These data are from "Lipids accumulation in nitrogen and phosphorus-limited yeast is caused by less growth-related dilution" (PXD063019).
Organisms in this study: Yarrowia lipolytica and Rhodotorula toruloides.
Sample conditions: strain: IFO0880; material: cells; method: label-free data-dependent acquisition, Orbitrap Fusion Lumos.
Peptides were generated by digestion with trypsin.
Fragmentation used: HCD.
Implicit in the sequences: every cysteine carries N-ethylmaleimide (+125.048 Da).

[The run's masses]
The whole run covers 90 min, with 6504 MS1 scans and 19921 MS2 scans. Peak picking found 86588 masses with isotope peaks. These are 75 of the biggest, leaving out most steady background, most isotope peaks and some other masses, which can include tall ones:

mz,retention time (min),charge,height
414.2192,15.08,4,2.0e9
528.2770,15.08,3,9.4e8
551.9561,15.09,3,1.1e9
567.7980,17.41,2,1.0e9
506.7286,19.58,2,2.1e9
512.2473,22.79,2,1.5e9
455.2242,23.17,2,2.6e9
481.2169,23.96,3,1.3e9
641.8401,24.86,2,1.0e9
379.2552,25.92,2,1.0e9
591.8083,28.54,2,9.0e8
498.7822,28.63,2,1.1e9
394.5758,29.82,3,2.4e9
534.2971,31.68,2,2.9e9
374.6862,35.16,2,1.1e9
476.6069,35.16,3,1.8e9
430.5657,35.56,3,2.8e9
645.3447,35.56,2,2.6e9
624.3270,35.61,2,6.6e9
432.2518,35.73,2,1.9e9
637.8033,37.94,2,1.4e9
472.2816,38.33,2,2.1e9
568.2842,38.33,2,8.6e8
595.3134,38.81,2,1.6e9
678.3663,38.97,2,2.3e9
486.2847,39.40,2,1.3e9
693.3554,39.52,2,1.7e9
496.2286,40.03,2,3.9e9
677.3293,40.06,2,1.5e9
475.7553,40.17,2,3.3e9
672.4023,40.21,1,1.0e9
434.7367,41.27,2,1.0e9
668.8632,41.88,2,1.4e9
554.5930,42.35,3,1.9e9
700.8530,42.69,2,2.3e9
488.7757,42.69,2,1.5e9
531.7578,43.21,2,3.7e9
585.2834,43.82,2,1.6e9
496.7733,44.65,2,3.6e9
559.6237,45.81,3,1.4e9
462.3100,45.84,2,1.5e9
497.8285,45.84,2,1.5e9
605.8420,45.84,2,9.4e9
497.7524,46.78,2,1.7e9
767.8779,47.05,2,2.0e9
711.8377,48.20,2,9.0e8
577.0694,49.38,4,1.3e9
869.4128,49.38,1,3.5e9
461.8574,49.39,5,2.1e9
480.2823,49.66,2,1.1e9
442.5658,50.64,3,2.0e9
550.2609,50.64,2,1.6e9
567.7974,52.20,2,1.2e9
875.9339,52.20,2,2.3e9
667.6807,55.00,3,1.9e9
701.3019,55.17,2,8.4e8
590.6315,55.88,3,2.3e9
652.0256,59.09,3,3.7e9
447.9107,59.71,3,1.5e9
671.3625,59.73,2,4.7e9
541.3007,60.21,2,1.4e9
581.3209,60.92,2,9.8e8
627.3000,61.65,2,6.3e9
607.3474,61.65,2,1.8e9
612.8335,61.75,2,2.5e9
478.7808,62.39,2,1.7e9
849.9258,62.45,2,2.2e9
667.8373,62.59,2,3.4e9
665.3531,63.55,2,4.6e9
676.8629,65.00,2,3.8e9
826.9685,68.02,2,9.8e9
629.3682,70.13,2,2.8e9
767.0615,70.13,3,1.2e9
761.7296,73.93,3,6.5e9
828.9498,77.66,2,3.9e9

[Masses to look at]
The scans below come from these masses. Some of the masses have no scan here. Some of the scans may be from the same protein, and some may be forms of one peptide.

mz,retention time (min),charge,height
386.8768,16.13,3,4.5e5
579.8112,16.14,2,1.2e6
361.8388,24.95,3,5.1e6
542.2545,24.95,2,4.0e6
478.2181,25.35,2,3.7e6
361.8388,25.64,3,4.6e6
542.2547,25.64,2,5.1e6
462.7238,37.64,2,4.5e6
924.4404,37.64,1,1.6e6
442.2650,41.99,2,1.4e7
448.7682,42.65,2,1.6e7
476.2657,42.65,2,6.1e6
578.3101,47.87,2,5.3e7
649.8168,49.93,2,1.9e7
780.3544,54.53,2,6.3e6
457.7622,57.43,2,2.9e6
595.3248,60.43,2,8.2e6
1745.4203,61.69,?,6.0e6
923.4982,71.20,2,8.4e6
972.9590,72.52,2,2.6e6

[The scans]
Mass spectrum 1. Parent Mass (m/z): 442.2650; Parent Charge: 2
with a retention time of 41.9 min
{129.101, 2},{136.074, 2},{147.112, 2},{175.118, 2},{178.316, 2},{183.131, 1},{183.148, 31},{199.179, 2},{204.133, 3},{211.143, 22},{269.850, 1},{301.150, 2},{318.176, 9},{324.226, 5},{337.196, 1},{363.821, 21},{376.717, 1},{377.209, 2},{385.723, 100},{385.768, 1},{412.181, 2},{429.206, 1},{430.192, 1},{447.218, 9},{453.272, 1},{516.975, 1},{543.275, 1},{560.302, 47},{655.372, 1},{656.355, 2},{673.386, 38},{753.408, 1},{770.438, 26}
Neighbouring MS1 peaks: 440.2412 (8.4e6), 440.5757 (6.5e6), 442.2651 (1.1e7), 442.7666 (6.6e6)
Best match: LPIIENGK
Confidence in the match: almost certain
Peak assignments: y1 at 147.112, y2 at 204.133, y3 at 318.176, y4 at 447.218, y5 at 560.302, y6 at 673.386, y6(2+) at 337.196, y7 at 770.438, y7(2+) at 385.723, b2 at 211.143, b3 at 324.226, y1-18 at 129.101, y3-17 at 301.150, y4-18 at 429.206, y4-17 at 430.192, y5-17 at 543.275, y6-18 at 655.372, y6-17 at 656.355, y7-17 at 753.408, y7-18(2+) at 376.717, y7-17(2+) at 377.209, a2 at 183.148, internal PIIE at 453.272

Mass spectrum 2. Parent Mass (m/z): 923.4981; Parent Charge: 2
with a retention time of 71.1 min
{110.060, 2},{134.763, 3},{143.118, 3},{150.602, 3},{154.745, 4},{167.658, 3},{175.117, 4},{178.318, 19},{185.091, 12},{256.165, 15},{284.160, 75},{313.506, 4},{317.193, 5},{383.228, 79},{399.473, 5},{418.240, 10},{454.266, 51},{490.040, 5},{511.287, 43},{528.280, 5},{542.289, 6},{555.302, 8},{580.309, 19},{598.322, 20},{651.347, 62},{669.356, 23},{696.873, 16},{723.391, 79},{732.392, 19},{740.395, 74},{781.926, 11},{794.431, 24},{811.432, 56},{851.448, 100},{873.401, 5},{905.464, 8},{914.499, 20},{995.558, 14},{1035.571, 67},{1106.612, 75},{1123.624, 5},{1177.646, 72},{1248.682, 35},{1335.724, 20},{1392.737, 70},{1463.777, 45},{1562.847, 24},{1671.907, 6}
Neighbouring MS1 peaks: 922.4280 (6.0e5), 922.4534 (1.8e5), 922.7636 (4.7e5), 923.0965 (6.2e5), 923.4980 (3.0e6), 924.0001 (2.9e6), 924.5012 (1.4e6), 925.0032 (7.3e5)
Best match: (ac)-AAVVAGSAAALAGAPAHTAAR
Confidence in the match: almost certain
Peak assignments: y1 at 175.117, y3 at 317.193, y4 at 418.240, y5 at 555.302, y7 at 723.391, y8 at 794.431, y9 at 851.448, y11 at 1035.571, y12 at 1106.612, y13 at 1177.646, y14 at 1248.682, y15 at 1335.724, y16 at 1392.737, y16(2+) at 696.873, y17 at 1463.777, y17(2+) at 732.392, y18 at 1562.847, y18(2+) at 781.926, b2 at 185.091, b3 at 284.160, b4 at 383.228, b5 at 454.266, b6 at 511.287, b7 at 598.322, b8 at 669.356, b9 at 740.395, b10 at 811.432, b12 at 995.558, b14 at 1123.624, b20 at 1671.907, y10-17 at 905.464, b7-18 at 580.309, b8-18 at 651.347, a3 at 256.165, p-18(2+) at 914.499

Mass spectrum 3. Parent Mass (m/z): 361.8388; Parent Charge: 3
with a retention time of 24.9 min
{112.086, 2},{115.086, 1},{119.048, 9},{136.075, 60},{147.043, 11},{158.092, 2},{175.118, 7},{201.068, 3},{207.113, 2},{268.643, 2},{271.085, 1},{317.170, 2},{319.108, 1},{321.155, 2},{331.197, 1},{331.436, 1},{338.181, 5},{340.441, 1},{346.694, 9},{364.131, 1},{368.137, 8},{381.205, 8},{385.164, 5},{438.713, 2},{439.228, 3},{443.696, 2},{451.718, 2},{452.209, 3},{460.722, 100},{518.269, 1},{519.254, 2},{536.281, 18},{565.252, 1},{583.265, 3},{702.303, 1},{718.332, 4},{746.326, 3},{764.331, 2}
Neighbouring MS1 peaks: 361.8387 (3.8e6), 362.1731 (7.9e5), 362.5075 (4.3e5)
Best match: YCRPTYR
Confidence in the match: almost certain
Peak assignments: y1 at 175.118, y2 at 338.181, y3 at 439.228, y4 at 536.281, y4(2+) at 268.643, y5(2+) at 346.694, y6(2+) at 460.722, b5 at 746.326, y1-17 at 158.092, y2-17 at 321.155, y4-18 at 518.269, y4-17 at 519.254, y6-18(2+) at 451.718, y6-17(2+) at 452.209, a2 at 364.131, a5 at 718.332, internal CR at 385.164, internal CRPT at 583.265, imm. R-17 at 112.086, imm. Y at 136.075

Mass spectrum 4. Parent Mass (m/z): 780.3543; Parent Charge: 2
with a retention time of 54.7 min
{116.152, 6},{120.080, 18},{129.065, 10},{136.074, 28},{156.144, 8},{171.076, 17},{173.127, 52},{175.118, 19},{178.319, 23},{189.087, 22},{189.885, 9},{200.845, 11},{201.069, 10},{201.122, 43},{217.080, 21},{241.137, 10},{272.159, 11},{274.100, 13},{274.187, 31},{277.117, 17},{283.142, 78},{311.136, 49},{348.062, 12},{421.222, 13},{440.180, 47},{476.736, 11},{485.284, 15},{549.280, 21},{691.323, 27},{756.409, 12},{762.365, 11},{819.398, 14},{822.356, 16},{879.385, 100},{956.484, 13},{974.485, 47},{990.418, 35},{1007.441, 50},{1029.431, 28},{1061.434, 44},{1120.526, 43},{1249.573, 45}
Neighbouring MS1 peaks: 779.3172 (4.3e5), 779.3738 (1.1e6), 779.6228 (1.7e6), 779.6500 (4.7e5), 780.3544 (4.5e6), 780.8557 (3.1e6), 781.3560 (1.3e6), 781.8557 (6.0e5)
Best match: YFELQGMSEQEAK
Confidence in the match: almost certain
Peak assignments: y6 at 691.323, y7 at 822.356, y8 at 879.385, y9 at 1007.441, y10 at 1120.526, y11 at 1249.573, b2 at 311.136, b3 at 440.180, y2-17 at 201.122, y9-17 at 990.418, a2 at 283.142, internal SE-28 at 189.087, internal SE at 217.080, internal FE at 277.117, imm. F at 120.080, imm. Y at 136.074

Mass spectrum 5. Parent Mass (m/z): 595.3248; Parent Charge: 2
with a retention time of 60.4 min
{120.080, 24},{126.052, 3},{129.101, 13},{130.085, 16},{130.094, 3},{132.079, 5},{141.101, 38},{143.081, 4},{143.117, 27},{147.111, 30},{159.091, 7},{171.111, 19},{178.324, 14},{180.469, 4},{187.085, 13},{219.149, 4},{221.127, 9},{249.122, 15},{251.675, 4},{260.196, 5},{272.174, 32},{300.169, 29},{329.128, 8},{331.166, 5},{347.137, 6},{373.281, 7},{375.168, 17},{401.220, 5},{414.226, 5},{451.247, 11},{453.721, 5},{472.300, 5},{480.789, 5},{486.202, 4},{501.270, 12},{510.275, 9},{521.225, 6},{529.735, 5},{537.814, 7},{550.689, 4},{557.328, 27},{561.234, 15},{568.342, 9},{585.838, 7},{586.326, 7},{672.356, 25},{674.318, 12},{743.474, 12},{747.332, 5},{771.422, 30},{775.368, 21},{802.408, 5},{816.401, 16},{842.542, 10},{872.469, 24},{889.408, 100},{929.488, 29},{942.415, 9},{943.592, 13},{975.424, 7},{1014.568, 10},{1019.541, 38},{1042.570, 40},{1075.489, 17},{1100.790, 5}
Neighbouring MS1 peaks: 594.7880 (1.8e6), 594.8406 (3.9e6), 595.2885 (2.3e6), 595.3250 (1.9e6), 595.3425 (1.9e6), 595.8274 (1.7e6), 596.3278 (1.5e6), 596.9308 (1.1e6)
Best match: AVFTVDPELAK
Confidence in the match: highly likely
Peak assignments: y1 at 147.111, y5 at 557.328, y6 at 672.356, y7 at 771.422, y8 at 872.469, y9 at 1019.541, y9(2+) at 510.275, b2 at 171.111, y1-18 at 129.101, y1-17 at 130.085, y9-18(2+) at 501.270, b3-18 at 300.169, b4-18 at 401.220, a2 at 143.117, p-18(2+) at 586.326, imm. F at 120.080

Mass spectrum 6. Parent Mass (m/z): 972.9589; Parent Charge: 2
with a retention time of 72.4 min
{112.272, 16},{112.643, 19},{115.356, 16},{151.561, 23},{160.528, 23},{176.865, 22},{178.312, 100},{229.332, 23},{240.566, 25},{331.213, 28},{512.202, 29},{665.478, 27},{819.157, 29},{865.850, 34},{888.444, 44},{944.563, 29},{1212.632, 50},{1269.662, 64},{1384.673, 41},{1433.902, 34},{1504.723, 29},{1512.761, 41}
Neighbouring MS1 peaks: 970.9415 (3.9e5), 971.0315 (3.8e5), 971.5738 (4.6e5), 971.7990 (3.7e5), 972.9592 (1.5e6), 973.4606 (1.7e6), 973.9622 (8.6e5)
Best match: MLGMGADGPQVELNDELR
Confidence in the match: about even
Peak assignments: y7 at 888.444, y10 at 1212.632, y11 at 1269.662, y12 at 1384.673

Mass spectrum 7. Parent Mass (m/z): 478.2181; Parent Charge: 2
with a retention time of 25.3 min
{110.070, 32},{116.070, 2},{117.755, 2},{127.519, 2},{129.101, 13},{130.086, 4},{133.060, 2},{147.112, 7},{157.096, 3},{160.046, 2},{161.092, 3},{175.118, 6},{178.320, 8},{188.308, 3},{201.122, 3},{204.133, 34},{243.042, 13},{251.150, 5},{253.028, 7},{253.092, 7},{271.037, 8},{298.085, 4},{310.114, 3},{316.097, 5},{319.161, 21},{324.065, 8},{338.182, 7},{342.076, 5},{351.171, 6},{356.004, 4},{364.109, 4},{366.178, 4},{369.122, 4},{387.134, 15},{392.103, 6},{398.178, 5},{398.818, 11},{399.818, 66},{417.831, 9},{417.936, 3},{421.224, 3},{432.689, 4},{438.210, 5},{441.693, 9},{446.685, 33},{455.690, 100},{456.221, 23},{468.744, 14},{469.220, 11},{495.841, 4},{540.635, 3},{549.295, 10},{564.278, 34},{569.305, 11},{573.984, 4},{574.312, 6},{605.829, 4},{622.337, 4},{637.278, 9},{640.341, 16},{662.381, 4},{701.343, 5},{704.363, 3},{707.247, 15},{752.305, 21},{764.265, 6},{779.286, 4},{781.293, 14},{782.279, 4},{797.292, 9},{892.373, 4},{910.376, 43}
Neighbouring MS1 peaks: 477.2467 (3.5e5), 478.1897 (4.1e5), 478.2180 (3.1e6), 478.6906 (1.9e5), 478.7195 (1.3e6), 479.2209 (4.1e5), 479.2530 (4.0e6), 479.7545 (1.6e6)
Best match: CSALHDGK
Confidence in the match: almost certain
Peak assignments: y1 at 147.112, y2 at 204.133, y3 at 319.161, y4 at 456.221, y5 at 569.305, y6 at 640.341, b2 at 316.097, b3 at 387.134, b5 at 637.278, b6 at 752.305, y1-18 at 129.101, y1-17 at 130.086, y4-18 at 438.210, y6-18 at 622.337, b2-18 at 298.085, b3-18 at 369.122, internal HDG at 310.114, internal LHD at 366.178, imm. H at 110.070

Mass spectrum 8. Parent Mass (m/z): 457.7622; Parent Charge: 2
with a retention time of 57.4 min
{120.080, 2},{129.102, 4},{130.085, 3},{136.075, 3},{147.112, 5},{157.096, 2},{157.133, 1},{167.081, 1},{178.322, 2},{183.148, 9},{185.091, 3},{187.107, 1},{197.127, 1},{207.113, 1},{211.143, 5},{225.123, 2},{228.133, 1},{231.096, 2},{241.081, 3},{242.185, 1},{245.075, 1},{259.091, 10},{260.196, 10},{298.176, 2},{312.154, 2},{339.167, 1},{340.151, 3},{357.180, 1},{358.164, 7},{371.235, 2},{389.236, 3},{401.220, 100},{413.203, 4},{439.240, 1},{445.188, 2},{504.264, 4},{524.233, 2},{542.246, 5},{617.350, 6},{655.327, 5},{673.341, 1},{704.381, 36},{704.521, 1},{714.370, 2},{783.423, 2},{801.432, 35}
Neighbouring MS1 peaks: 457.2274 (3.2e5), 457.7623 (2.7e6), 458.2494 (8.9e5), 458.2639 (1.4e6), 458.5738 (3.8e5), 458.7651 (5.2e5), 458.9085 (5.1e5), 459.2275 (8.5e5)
Best match: LPSLDELK
Confidence in the match: almost certain
Peak assignments: y1 at 147.112, y2 at 260.196, y3 at 389.236, y4 at 504.264, y5 at 617.350, y6 at 704.381, y7 at 801.432, y7(2+) at 401.220, b2 at 211.143, b3 at 298.176, b6 at 655.327, y1-18 at 129.102, y1-17 at 130.085, y2-18 at 242.185, y7-18 at 783.423, a2 at 183.148, internal PS-28 at 157.096, internal PS-18 at 167.081, internal PS at 185.091, internal DE at 245.075, internal PSLD at 413.203, internal SLDE at 445.188, internal PSLDE at 542.246

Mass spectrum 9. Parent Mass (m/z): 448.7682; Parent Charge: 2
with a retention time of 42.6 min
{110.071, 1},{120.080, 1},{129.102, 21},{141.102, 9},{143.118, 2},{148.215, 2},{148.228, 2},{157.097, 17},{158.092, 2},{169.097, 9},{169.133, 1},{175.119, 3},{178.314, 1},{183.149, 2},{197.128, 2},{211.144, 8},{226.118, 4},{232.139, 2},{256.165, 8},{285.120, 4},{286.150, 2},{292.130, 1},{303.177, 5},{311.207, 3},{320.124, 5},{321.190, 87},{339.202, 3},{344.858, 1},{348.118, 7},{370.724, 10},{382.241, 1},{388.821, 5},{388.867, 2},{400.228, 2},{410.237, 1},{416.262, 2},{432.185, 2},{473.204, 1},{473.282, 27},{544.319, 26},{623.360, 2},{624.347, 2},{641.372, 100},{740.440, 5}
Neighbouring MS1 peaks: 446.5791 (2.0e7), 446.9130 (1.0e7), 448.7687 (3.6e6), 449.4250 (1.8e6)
Best match: GVVPAGLAGR
Confidence in the match: almost certain
Peak assignments: y1 at 175.119, y2 at 232.139, y3 at 303.177, y4 at 416.262, y5 at 473.282, y6 at 544.319, y7 at 641.372, y7(2+) at 321.190, y8 at 740.440, y8(2+) at 370.724, b2 at 157.097, b3 at 256.165, y1-17 at 158.092, y3-17 at 286.150, y7-17 at 624.347, a2 at 129.102, internal PA-28 at 141.102, internal PA at 169.097, internal VP-28 at 169.133, internal VP at 197.128, internal PAG at 226.118, internal PAGL at 339.202, internal PAGLA at 410.237

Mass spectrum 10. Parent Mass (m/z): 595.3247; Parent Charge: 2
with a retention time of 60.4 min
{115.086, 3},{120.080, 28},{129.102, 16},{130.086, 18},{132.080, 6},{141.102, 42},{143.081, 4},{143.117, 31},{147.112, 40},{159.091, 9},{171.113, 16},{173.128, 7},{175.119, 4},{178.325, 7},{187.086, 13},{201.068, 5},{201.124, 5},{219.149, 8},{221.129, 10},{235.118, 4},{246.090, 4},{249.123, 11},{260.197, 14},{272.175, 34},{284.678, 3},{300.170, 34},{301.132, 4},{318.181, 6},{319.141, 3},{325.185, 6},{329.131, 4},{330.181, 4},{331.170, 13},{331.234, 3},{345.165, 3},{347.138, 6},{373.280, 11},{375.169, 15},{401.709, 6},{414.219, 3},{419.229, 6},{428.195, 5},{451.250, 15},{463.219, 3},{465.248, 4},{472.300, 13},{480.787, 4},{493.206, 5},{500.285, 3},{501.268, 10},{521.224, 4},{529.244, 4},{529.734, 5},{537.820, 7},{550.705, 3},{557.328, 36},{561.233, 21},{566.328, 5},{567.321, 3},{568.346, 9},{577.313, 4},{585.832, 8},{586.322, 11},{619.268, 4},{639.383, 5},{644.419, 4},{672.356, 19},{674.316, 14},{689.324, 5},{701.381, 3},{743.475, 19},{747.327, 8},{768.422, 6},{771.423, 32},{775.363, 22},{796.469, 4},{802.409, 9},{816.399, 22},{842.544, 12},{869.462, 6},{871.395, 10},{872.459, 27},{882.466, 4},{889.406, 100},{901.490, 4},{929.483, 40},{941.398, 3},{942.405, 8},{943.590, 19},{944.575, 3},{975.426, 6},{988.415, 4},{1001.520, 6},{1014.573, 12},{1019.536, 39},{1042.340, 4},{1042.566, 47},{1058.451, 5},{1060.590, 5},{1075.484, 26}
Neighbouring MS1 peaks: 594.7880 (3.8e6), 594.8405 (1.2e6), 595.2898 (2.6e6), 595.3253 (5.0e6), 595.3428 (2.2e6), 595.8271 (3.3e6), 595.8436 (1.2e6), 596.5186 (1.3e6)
Same precursor as scan 5 and at about the same time. Recurring here: that scan's b2, y1, y5, y6, y7 and y9.
Best match: AVFTVDPELAK
Confidence in the match: highly likely
Peak assignments: y1 at 147.112, y3 at 331.234, y5 at 557.328, y6 at 672.356, y7 at 771.423, y9 at 1019.536, b2 at 171.113, b3 at 318.181, b4 at 419.229, y1-18 at 129.102, y1-17 at 130.086, y2-17 at 201.124, y9-18 at 1001.520, y9-18(2+) at 501.268, b3-18 at 300.170, b5-18 at 500.285, a2 at 143.117, p-18(2+) at 586.322, internal FTVD at 463.219, imm. F at 120.080

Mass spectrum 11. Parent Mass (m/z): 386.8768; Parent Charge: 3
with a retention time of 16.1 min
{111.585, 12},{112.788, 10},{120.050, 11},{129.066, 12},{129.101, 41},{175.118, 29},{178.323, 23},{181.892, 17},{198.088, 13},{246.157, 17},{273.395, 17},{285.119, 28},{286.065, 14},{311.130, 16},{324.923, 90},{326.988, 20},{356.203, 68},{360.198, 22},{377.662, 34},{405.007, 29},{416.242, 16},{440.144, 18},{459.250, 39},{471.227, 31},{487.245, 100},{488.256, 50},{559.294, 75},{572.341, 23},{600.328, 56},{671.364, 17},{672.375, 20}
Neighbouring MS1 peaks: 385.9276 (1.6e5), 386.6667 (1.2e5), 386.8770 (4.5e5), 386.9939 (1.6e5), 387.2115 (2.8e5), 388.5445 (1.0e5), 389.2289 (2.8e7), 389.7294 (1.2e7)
Best match: RQAMIAQNAR
Confidence in the match: almost certain
Peak assignments: y1 at 175.118, y2 at 246.157, y3 at 360.198, y4 at 488.256, y5 at 559.294, y6 at 672.375, b3 at 356.203, b4 at 487.245, b5 at 600.328, b6 at 671.364, y4-17 at 471.227, a4 at 459.250

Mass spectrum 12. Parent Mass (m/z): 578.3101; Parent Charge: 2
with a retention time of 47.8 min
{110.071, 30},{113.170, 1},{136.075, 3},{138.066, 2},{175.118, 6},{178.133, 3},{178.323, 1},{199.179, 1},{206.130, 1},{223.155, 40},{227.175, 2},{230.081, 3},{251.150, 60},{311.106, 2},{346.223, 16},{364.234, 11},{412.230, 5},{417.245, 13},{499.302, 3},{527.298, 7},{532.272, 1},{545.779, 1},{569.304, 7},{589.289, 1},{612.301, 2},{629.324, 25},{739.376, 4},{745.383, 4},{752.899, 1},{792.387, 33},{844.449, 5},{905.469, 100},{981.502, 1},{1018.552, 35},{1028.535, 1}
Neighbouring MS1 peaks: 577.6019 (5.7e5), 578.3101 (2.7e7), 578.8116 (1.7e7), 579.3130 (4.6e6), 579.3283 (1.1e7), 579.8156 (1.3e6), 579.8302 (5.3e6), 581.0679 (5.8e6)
Best match: HLLYPDIER
Confidence in the match: almost certain
Peak assignments: y1 at 175.118, y3 at 417.245, y4 at 532.272, y5 at 629.324, y6 at 792.387, y7 at 905.469, y8 at 1018.552, b2 at 251.150, b3 at 364.234, b4 at 527.298, b6 at 739.376, b8 at 981.502, y5-17 at 612.301, b3-18 at 346.223, a2 at 223.155, a4 at 499.302, p-18(2+) at 569.304, internal LL-28 at 199.179, internal LL at 227.175, imm. H at 110.071, imm. Y at 136.075

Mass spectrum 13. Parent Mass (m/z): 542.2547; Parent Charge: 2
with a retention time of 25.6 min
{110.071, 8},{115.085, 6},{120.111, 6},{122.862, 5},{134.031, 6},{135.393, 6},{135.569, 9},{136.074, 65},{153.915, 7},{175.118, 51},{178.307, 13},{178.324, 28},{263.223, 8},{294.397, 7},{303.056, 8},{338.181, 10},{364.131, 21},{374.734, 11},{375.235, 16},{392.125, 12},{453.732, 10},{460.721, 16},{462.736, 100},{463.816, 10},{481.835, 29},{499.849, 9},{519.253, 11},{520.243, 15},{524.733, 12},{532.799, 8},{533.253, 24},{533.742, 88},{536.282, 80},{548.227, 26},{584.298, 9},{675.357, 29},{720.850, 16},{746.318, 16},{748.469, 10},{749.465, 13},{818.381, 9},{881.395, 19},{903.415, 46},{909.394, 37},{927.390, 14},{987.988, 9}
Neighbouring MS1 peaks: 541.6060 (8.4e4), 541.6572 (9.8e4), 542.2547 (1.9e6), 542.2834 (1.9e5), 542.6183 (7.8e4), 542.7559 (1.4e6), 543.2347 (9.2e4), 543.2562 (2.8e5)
Same neutral mass as scan 3, at another charge. Shared peaks include that scan's b5, y1, y2, y4 and y6(2+).
Best match: YCRPTYR
Confidence in the match: highly likely
Peak assignments: y1 at 175.118, y2 at 338.181, y4 at 536.282, y6(2+) at 460.721, b2 at 392.125, b3 at 548.227, b5 at 746.318, b6 at 909.394, y4-17 at 519.253, y5-17 at 675.357, y6-17 at 903.415, a2 at 364.131, a6 at 881.395, p-18(2+) at 533.253, p-17(2+) at 533.742, imm. Y at 136.074

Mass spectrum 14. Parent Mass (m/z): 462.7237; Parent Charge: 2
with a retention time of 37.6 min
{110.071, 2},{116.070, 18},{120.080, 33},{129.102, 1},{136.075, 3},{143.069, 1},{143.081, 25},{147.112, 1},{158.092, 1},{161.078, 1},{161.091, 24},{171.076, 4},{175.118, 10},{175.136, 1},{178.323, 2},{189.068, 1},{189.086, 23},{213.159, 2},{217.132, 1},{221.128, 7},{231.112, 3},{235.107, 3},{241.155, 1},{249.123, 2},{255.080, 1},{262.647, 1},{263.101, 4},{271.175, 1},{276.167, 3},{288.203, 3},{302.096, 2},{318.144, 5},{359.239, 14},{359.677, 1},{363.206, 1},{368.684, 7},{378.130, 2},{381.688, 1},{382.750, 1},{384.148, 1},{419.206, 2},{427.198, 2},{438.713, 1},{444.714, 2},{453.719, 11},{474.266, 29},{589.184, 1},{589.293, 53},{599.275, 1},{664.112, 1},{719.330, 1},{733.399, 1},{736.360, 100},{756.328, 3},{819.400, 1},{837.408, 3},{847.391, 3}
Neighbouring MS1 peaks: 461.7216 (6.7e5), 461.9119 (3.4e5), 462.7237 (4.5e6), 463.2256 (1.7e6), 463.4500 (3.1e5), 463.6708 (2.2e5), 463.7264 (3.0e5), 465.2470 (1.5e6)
Best match: STFDDAIR
Confidence in the match: almost certain
Peak assignments: y1 at 175.118, y2 at 288.203, y3 at 359.239, y4 at 474.266, y5 at 589.293, y6 at 736.360, y6(2+) at 368.684, y7 at 837.408, y7(2+) at 419.206, b2 at 189.086, y1-17 at 158.092, y2-17 at 271.175, y6-17 at 719.330, y6-18(2+) at 359.677, y7-18 at 819.400, b2-18 at 171.076, b3-18 at 318.144, a2 at 161.091, p-18(2+) at 453.719, internal TF-28 at 221.128, internal TF-18 at 231.112, internal FD-28 at 235.107, internal TF at 249.123, internal FD at 263.101, internal DDA at 302.096, internal FDD at 378.130, imm. F at 120.080

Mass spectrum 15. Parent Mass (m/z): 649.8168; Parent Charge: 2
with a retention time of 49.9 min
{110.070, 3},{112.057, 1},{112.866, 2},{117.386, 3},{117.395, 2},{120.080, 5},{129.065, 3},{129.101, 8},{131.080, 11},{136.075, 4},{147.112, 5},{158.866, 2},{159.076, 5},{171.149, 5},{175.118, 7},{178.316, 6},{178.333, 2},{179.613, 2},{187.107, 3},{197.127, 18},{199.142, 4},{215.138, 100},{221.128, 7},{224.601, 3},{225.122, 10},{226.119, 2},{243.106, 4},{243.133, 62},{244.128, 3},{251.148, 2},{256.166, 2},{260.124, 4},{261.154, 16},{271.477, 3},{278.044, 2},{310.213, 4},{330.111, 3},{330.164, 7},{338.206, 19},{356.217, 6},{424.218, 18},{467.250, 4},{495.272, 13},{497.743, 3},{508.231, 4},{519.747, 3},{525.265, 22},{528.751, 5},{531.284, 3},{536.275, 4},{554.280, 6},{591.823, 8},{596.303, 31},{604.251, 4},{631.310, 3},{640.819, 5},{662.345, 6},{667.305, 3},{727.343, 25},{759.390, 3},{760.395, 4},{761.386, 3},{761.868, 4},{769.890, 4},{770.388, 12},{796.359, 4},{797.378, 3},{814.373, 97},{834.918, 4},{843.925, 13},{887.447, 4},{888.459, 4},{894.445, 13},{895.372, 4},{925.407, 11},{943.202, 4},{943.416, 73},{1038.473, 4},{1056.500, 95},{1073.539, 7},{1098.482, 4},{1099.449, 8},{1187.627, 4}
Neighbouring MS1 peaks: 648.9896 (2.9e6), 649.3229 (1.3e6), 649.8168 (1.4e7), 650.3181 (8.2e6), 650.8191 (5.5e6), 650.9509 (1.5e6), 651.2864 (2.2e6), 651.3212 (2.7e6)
Best match: EILESMATYNK
Confidence in the match: almost certain
Peak assignments: y1 at 147.112, y2 at 261.154, y3 at 424.218, y4 at 525.265, y5 at 596.303, y6 at 727.343, y7 at 814.373, y8 at 943.416, y9 at 1056.500, y9(2+) at 528.751, b2 at 243.133, b3 at 356.217, b9 at 1038.473, y1-18 at 129.101, y2-17 at 244.128, y7-18 at 796.359, y8-18 at 925.407, y9-18(2+) at 519.747, b2-18 at 225.122, b3-18 at 338.206, b4-18 at 467.250, b5-18 at 554.280, a2 at 215.138, internal LES at 330.164, imm. Y at 136.075

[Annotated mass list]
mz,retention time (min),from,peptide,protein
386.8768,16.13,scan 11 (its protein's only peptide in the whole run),RQAMIAQNAR,RHTO0S03e04742g1_1 (A0A061ATU8) (rests on one peptide)
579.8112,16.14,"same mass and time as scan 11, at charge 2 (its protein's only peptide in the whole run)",RQAMIAQNAR,RHTO0S03e04742g1_1 (A0A061ATU8) (rests on one peptide)
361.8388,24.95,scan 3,YCRPTYR,Peptidase family M1-domain containing protein (A0A2S9ZYN5)
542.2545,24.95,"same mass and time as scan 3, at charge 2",YCRPTYR,Peptidase family M1-domain containing protein (A0A2S9ZYN5)
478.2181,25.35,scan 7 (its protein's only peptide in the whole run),CSALHDGK,BY PROTMAP: gi|647399658|emb|CDR44556.1| RHTO0S09e06194g1_1 [Rhodosporidium toruloides] (A0A0K3CRA2) (rests on one peptide)
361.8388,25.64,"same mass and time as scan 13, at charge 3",YCRPTYR,Peptidase family M1-domain containing protein (A0A2S9ZYN5)
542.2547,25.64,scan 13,YCRPTYR,Peptidase family M1-domain containing protein (A0A2S9ZYN5)
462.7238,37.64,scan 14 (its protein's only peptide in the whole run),STFDDAIR,"BY PROTMAP: gi|472586741|gb|EMS24260.1| zinc finger, C2H5-type domain containing protein [Rhodosporidium toruloides NP11] gi|647398155|emb|CDR41782.1| RHTO0S06e06194g1_1 [Rhodosporidium toruloides] (A0A0K3CB52) (rests on one peptide)"
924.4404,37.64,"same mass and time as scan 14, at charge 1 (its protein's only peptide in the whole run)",STFDDAIR,"BY PROTMAP: gi|472586741|gb|EMS24260.1| zinc finger, C2H5-type domain containing protein [Rhodosporidium toruloides NP11] gi|647398155|emb|CDR41782.1| RHTO0S06e06194g1_1 [Rhodosporidium toruloides] (A0A0K3CB52) (rests on one peptide)"
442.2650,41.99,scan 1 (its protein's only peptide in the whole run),LPIIENGK,Nucleolar complex-associated protein 3 (A0A511KE73) (rests on one peptide)
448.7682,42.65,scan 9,GVVPAGLAGR,Putative cytoplasm protein (A0A0K3CE33)
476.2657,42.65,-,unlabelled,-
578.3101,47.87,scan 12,HLLYPDIER,Malic enzyme (A0A2T0ACK8)
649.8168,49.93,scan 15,EILESMATYNK,Malic enzyme (A0A2T0ACK8)
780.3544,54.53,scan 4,YFELQGMSEQEAK,Malic enzyme (A0A2T0ACK8)
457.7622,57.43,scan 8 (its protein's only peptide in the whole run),LPSLDELK,BY PROTMAP: gi|472586745|gb|EMS24264.1| GTPase activating protein [Rhodosporidium toruloides NP11] gi|647398159|emb|CDR41786.1| RHTO0S06e06304g1_1 [Rhodosporidium toruloides] (A0A0K3CFZ6) (rests on one peptide)
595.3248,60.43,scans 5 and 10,AVFTVDPELAK,Peptidase family M1-domain containing protein (A0A2S9ZYN5)
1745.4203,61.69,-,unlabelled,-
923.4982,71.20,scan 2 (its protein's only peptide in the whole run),(ac)-AAVVAGSAAALAGAPAHTAAR,"3,4-dihydroxy-2-butanone 4-phosphate synthase (A0A0K3CL10) (rests on one peptide)"
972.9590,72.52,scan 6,MLGMGADGPQVELNDELR (uncertain),"Putative cytoplasm protein (A0A0K3CE33), if the peptide is right"

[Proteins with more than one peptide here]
- Scans 3, 5, 10 and 13: 2 peptides of Peptidase family M1-domain containing protein (AAT19DRAFT_11011, A0A2S9ZYN5). These scans cover residues 586-603 of its 636 residues.
- Scans 4, 12 and 15: 3 peptides of Malic enzyme (AAT19DRAFT_12761, A0A2T0ACK8). These scans cover residues 319-331, 396-406 and 503-511 of its 566 residues.